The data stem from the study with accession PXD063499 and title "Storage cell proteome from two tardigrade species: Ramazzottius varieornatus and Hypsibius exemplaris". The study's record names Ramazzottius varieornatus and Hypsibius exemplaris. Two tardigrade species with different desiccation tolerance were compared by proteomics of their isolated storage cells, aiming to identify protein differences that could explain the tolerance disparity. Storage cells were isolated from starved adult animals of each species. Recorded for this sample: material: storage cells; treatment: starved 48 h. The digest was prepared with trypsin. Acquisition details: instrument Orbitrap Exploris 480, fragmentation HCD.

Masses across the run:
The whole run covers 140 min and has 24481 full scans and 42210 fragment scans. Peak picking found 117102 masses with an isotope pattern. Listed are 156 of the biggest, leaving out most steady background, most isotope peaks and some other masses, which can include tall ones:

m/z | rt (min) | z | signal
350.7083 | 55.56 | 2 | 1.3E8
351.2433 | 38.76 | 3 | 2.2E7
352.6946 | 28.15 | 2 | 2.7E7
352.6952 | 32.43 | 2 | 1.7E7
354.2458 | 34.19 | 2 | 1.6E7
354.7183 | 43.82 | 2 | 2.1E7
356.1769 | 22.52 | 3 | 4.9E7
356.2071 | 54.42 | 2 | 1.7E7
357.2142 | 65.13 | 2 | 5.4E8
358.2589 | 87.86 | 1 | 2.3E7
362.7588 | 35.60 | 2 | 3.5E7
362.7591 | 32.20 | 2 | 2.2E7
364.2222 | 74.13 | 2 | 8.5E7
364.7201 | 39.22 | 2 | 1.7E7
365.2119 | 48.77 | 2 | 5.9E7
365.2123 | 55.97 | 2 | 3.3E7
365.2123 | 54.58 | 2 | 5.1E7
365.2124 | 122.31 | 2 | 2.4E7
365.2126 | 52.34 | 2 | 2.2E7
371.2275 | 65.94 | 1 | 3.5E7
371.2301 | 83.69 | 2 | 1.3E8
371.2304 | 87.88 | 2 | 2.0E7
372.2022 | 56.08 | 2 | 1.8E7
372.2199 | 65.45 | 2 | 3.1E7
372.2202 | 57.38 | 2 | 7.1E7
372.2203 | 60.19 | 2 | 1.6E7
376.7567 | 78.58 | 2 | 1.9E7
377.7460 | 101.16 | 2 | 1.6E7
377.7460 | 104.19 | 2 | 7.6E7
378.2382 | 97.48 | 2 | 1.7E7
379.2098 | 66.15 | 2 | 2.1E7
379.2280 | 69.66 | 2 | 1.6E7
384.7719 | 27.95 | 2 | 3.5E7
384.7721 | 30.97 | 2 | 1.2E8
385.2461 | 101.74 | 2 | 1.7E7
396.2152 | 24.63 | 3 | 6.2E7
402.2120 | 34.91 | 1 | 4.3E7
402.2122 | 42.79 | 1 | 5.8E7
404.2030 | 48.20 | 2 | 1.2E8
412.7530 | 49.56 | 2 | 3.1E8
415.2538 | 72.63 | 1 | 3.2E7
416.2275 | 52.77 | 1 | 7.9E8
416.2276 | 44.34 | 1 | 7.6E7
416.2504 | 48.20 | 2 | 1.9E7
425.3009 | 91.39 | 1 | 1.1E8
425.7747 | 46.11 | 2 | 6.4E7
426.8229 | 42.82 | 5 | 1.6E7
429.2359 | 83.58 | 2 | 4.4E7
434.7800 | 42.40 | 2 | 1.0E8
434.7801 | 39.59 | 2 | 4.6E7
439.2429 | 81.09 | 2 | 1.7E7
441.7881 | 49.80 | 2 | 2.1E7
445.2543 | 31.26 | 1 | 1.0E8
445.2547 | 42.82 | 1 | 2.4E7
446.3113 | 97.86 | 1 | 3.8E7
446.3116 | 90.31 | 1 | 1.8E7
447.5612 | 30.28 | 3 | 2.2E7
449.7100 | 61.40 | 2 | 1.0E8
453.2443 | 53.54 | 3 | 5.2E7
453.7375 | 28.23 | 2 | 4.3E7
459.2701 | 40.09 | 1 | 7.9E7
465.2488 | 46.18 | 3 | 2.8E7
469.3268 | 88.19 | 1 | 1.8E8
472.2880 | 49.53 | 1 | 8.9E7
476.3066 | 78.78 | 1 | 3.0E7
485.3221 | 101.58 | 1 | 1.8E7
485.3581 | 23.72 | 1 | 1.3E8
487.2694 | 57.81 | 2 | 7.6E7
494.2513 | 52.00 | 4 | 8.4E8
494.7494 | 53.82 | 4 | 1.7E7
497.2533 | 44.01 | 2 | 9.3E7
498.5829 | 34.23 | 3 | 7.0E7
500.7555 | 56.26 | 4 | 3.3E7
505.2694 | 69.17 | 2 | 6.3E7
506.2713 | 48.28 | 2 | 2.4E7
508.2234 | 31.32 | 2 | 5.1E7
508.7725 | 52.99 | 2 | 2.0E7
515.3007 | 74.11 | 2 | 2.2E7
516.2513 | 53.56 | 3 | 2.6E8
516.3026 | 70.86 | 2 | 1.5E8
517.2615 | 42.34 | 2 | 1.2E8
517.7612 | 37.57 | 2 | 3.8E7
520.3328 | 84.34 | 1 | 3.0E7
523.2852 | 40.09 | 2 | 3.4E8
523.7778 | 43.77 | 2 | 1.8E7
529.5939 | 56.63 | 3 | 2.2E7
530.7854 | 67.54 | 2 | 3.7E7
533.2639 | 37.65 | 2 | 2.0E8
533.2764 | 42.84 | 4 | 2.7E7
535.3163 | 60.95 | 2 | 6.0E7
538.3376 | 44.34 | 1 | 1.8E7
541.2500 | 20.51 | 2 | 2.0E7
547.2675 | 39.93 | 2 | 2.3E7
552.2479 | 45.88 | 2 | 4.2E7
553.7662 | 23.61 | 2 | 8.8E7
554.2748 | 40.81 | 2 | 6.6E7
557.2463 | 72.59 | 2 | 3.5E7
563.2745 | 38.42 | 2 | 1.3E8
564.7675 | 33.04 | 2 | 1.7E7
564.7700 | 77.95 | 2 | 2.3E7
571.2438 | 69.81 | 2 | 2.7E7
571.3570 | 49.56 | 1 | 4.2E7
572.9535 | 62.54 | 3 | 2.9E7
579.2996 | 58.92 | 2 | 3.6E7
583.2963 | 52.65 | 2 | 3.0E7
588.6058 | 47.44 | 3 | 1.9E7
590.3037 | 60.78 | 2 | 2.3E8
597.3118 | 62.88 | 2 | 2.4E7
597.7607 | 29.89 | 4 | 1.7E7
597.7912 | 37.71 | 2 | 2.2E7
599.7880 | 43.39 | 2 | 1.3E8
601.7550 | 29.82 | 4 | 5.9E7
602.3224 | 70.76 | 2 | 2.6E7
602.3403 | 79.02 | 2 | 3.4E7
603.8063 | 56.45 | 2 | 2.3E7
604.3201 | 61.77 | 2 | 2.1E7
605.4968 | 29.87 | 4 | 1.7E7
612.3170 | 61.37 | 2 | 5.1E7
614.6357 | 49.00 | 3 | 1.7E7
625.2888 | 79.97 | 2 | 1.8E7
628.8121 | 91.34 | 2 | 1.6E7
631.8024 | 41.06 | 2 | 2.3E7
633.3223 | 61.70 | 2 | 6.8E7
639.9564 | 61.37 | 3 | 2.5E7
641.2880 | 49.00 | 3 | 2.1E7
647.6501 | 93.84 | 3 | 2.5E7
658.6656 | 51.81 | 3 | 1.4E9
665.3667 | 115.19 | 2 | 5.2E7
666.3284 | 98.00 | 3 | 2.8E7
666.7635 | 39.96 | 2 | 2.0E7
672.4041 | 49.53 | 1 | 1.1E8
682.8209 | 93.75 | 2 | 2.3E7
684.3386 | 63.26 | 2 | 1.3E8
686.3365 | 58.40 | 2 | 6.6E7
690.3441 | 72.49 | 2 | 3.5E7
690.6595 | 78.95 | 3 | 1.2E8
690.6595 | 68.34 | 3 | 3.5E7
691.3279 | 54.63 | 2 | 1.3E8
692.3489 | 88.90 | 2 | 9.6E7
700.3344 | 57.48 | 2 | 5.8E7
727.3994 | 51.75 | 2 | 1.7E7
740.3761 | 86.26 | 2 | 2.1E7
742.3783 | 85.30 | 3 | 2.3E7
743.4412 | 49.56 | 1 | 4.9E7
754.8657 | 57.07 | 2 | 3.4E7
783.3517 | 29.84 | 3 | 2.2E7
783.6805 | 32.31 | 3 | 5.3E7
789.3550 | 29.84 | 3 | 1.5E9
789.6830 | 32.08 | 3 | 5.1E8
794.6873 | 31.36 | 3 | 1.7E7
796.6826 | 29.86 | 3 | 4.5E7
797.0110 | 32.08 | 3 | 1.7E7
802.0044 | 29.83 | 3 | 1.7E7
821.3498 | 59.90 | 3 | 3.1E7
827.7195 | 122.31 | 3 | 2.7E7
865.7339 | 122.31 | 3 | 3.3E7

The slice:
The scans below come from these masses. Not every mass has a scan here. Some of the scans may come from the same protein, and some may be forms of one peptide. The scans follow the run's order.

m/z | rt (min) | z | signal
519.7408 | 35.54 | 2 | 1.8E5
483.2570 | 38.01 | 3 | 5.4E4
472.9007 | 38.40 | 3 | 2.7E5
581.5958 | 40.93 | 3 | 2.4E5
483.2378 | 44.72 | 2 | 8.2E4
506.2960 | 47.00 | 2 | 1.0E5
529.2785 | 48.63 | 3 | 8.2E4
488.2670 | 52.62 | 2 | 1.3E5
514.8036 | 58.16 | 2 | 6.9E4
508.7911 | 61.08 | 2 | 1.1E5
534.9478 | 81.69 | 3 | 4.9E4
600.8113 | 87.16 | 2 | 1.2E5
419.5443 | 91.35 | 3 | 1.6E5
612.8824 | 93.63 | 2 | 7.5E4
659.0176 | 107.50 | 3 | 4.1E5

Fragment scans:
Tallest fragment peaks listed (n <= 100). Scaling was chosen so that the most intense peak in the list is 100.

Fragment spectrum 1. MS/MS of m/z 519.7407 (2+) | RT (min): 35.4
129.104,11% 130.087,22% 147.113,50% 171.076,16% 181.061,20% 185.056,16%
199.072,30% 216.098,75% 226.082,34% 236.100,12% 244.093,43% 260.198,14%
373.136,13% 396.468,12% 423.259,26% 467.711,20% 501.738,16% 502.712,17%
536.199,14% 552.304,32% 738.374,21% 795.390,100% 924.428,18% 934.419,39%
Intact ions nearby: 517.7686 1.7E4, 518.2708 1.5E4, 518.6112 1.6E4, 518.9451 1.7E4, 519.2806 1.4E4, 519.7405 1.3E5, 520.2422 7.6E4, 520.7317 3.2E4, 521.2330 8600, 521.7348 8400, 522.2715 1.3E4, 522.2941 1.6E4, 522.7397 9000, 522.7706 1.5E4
Suggested sequence: NEGGEEYIK
Probability: 0.99
Lower-ranked matches: n/a
What each peak is:
mz,ion
129.10,y1-H2O
130.09,y1-NH3
147.11,y1
216.10,a2
226.08,b2-H2O
244.09,b2
260.20,y2
373.14,int(EGGE)
423.26,y3
552.30,y4
738.37,y6
795.39,y7
924.43,y8

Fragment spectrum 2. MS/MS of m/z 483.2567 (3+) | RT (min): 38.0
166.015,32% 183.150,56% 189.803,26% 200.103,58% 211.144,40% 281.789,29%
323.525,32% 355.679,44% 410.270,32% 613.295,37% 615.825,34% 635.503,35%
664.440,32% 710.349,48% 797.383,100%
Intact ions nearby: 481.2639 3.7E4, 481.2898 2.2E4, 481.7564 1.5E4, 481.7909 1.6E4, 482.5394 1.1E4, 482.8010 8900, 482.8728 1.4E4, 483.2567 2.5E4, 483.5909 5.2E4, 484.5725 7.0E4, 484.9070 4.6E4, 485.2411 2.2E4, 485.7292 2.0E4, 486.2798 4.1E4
Suggested sequence: AQQPLLSPEEHAK
Probability: 0.90
Lower-ranked matches: n/a
What each peak is:
mz,ion
183.15,int(PL-CO)
200.10,b2
211.14,int(PL)
355.68,y6^2
613.30,y5
615.83,y11-H2O^2
710.35,y6
797.38,y7

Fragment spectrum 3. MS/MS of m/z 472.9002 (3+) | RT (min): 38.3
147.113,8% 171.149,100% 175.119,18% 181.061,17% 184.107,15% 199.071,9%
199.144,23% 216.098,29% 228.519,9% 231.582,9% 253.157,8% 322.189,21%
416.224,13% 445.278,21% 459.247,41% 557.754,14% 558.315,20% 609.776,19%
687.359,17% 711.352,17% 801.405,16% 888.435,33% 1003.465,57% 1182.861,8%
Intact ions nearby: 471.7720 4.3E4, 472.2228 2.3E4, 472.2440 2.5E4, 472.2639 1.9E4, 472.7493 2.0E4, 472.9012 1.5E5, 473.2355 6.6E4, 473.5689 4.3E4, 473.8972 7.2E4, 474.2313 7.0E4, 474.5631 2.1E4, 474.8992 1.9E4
Suggested sequence: VVSQDSNEVHFR
Probability: 0.99
Lower-ranked matches: n/a
What each peak is:
mz,ion
171.15,a2
175.12,y1
199.14,b2
216.10,int(SQ)
322.19,y2
459.25,y3
557.75,y9-NH3^2
558.32,y4
609.78,y10^2
687.36,y5
801.41,y6
888.44,y7
1003.47,y8

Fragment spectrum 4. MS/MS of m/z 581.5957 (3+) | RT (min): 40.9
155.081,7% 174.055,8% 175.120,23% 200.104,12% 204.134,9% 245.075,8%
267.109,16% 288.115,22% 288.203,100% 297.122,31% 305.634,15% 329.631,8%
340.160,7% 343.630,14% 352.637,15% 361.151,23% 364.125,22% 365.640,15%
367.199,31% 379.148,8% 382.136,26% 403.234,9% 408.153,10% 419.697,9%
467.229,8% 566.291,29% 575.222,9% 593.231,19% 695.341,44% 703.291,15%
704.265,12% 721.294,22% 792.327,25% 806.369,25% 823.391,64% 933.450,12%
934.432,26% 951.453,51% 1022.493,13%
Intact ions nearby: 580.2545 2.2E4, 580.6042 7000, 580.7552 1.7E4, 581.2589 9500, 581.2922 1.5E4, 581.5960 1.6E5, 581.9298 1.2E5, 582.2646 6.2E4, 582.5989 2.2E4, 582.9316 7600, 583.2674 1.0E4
Suggested sequence: EHDPNQAQQEYDLR
Probability: 0.99
Lower-ranked matches: n/a
What each peak is:
mz,ion
175.12,y1
200.10,int(QA)
267.11,b2
288.12,b5-H2O^2
288.20,y2
297.12,b5^2
340.16,int(PNQ)
352.64,b6-NH3^2
361.15,b6^2
364.13,b3-H2O
382.14,b3
403.23,y3
467.23,y7-H2O^2
566.29,y4
575.22,b5-H2O
593.23,b5
695.34,y5
703.29,b6-H2O
704.27,b6-NH3
721.29,b6
792.33,b7
806.37,y6-NH3
823.39,y6
933.45,y7-H2O
934.43,y7-NH3
951.45,y7
1022.49,y8

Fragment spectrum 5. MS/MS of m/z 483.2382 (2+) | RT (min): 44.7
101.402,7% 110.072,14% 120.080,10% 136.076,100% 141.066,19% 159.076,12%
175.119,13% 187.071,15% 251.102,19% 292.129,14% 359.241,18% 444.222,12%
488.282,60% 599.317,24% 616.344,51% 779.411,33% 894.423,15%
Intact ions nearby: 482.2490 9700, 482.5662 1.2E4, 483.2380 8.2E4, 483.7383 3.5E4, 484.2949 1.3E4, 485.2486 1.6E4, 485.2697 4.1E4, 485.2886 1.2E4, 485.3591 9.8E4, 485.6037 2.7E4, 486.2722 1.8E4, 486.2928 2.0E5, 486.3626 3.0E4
Suggested sequence: ADYQEALR
Probability: 0.99
Lower-ranked matches: n/a
What each peak is:
mz,ion
136.08,imm(Y)
159.08,a2
175.12,y1
187.07,b2
292.13,int(YQ)
359.24,y3
488.28,y4
599.32,y5-NH3
616.34,y5
779.41,y6
894.42,y7

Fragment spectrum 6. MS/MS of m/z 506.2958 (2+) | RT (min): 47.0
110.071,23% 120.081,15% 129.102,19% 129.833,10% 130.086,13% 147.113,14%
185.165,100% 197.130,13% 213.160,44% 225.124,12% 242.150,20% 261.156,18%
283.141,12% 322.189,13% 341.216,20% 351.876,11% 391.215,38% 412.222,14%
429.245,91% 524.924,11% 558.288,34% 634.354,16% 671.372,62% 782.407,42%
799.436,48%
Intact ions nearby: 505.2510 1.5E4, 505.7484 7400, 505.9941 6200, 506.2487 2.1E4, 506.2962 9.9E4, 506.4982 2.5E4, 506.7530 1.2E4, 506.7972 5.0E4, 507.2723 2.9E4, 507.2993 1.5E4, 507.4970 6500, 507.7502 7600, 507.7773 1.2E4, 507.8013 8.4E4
Suggested sequence: VLQLEPANK
Probability: 0.99
Lower-ranked matches: n/a
What each peak is:
mz,ion
129.10,y1-H2O
130.09,y1-NH3
147.11,y1
185.17,a2
213.16,b2
242.15,int(LQ)
261.16,y2
283.14,int(PAN)
341.22,b3
391.22,y7-H2O^2
412.22,y4-NH3
429.25,y4
558.29,y5
671.37,y6
782.41,y7-NH3
799.44,y7

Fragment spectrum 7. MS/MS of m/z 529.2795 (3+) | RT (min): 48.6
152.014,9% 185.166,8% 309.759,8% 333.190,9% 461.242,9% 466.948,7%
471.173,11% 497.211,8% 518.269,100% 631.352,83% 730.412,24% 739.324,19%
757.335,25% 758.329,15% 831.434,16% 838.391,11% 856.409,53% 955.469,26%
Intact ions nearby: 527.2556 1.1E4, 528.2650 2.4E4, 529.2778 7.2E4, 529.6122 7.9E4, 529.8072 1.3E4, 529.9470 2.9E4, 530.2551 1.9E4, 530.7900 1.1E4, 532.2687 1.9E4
Suggested sequence: KPDEEASVVIGQASR
Probability: 0.90
Lower-ranked matches: n/a
What each peak is:
mz,ion
333.19,y3
461.24,y4
471.17,int(PDEE)
518.27,y5
631.35,y6
730.41,y7
739.32,b7-H2O
757.34,b7
838.39,b8-H2O
856.41,b8
955.47,b9

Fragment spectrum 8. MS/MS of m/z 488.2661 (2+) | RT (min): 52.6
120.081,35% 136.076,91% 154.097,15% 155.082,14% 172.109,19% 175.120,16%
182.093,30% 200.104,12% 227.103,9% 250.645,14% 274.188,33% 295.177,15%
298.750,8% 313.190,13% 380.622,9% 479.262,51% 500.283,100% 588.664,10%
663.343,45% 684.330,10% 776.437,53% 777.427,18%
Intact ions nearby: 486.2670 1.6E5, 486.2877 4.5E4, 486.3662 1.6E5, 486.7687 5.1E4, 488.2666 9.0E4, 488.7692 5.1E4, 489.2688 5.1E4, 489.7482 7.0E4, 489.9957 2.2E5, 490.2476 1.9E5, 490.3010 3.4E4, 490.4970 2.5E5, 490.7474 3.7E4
Suggested sequence: QALYPEVR
Probability: 0.90
Lower-ranked matches: n/a
What each peak is:
mz,ion
136.08,imm(Y)
172.11,a2
175.12,y1
182.09,b2-H2O
200.10,b2
227.10,int(PE)
250.65,y4^2
274.19,y2
295.18,b3-H2O
313.19,b3
479.26,precursor-H2O^2
500.28,y4
663.34,y5
684.33,b6-H2O
776.44,y6

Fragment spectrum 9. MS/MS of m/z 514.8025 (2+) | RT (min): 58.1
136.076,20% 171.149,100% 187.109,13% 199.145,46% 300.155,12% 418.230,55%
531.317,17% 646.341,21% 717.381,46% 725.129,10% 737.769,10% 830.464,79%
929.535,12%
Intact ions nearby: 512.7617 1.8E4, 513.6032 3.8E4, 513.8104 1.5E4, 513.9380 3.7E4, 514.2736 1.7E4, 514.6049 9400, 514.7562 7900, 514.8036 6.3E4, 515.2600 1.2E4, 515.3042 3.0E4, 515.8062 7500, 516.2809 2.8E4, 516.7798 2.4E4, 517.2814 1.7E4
Suggested sequence: VVIADLPSSK
Probability: 0.99
Lower-ranked matches: n/a
What each peak is:
mz,ion
171.15,a2
199.15,b2
300.16,int(IAD)
418.23,y4
531.32,y5
646.34,y6
717.38,y7
830.46,y8
929.54,y9

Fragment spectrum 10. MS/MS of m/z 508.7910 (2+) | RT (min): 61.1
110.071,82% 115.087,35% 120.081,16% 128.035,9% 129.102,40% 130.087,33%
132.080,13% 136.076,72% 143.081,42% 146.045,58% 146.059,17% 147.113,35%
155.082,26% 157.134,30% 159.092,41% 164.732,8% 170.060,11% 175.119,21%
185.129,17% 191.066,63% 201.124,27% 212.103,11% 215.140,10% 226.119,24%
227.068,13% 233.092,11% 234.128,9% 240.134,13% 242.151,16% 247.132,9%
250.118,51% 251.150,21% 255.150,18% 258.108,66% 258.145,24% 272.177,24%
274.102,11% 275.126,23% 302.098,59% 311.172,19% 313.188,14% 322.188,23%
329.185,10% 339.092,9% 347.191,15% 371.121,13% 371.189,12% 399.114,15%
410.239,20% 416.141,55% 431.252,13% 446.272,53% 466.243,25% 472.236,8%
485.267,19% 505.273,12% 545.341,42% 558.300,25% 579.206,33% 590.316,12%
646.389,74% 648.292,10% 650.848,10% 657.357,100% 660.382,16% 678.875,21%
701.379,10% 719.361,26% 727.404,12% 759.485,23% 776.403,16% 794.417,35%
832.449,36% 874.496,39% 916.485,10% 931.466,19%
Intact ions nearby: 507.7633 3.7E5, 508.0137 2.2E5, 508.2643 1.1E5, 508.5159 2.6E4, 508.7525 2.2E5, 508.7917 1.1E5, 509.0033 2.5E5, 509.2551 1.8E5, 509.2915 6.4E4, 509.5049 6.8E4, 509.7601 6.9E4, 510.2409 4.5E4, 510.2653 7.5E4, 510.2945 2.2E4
Suggested sequence: AADLTVSALR
Probability: 0.90
Lower-ranked matches: n/a
What each peak is:
mz,ion
115.09,a2
143.08,b2
175.12,y1
240.13,int(VSA-H2O)
258.11,b3
258.15,int(VSA)
371.19,b4
446.27,y4
472.24,b5
545.34,y5
646.39,y6
874.50,y8

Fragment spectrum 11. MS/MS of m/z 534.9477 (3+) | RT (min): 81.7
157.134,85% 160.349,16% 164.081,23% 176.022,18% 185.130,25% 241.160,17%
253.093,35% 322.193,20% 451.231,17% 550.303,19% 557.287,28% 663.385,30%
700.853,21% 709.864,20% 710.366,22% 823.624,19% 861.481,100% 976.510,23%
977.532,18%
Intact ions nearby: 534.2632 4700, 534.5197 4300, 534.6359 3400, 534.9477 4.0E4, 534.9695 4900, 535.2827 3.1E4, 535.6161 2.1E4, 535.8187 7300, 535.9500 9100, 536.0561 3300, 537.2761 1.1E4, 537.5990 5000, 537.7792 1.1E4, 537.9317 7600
Suggested sequence: ALASFHDPTIVEFR
Probability: 0.99
Lower-ranked matches: n/a
What each peak is:
mz,ion
157.13,a2
185.13,b2
253.09,int(HD)
322.19,y2
451.23,y3
550.30,y4
557.29,y9^2
663.39,y5
700.85,y12-H2O^2
709.86,y12^2
710.37,y12^2 M+1
861.48,y7
976.51,y8

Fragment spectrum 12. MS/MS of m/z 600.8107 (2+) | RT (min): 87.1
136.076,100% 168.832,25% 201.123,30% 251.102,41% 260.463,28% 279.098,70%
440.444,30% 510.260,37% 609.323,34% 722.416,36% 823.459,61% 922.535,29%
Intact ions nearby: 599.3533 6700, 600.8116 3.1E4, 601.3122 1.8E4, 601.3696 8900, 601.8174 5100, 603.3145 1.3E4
Suggested sequence: YDVTLVSFEK
Probability: 0.99
Lower-ranked matches: n/a
What each peak is:
mz,ion
136.08,imm(Y)
201.12,int(VT)
251.10,a2
279.10,b2
510.26,y4
609.32,y5
722.42,y6
823.46,y7
922.54,y8

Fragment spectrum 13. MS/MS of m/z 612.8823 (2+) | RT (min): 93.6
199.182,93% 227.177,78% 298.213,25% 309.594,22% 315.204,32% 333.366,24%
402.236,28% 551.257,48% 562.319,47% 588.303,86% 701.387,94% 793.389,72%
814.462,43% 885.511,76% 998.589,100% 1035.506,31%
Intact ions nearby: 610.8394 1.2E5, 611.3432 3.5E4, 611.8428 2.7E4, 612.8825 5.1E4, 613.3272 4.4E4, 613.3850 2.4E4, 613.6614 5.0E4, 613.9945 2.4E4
Suggested sequence: ILLALIGESPAK
Probability: 0.99
Lower-ranked matches: n/a
What each peak is:
mz,ion
199.18,a2
227.18,b2
298.21,int(LLA)
315.20,y3
402.24,y4
588.30,y6
701.39,y7
814.46,y8
885.51,y9
998.59,y10

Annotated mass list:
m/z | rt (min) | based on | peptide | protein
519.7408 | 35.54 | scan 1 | NEGGEEYIK | Small ubiquitin-related modifier (A0A1W0XEC1)
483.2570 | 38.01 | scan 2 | AQQPLLSPEEHAK | Carnitine O-palmitoyltransferase 2, mitochondrial (A0A1W0X2J7)
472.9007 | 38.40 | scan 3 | VVSQDSNEVHFR | Small ubiquitin-related modifier (A0A1W0XEC1)
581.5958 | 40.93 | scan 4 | EHDPNQAQQEYDLR | G-protein coupled receptors family 2 profile 1 domain-containing protein (A0A1W0WX93)
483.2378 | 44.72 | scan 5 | ADYQEALR | G-protein coupled receptors family 2 profile 1 domain-containing protein (A0A1W0WX93)
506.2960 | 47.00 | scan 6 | VLQLEPANK | peptidylprolyl isomerase (A0A9X6NHF2)
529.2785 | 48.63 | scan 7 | KPDEEASVVIGQASR | G-protein coupled receptors family 2 profile 1 domain-containing protein (A0A1W0WX93)
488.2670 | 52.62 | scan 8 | QALYPEVR | G-protein coupled receptors family 2 profile 1 domain-containing protein (A0A1W0WX93)
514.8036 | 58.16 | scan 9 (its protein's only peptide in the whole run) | VVIADLPSSK | 3-hydroxyacyl-CoA dehydrogenase type-2 (A0A9X6RM01) (rests on one peptide)
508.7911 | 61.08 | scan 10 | AADLTVSALR | Carnitine O-palmitoyltransferase 2, mitochondrial (A0A1W0X2J7)
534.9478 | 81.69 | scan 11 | ALASFHDPTIVEFR | Annexin (A0A1W0WTK3)
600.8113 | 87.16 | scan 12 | YDVTLVSFEK | peptidylprolyl isomerase (A0A9X6NHF2)
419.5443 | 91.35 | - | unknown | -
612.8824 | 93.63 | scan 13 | ILLALIGESPAK | Annexin (A0A1W0WTK3)
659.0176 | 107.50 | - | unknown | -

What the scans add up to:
- Scans 1 and 3: 2 peptides of Small ubiquitin-related modifier (BV898_00738, A0A1W0XEC1). These scans cover residues 20-28 and 31-42 of its 107 residues.
- Scans 2 and 10: 2 peptides of Carnitine O-palmitoyltransferase 2, mitochondrial (BV898_04292, A0A1W0X2J7). These scans cover residues 96-108 and 181-190 of its 308 residues.
- Scans 4, 5, 7 and 8: 4 peptides of G-protein coupled receptors family 2 profile 1 domain-containing protein (BV898_06105, A0A1W0WX93). These scans cover residues 176-183, 201-222 and 487-501 of its 705 residues.
- Scans 6 and 12: 2 peptides of peptidylprolyl isomerase (BV898_17532, A0A9X6NHF2). These scans cover residues 244-253 and 378-386 of its 466 residues.
- Scans 11 and 13: 2 peptides of Annexin (BV898_07364, A0A1W0WTK3). These scans cover residues 86-99 and 397-408 of its 408 residues.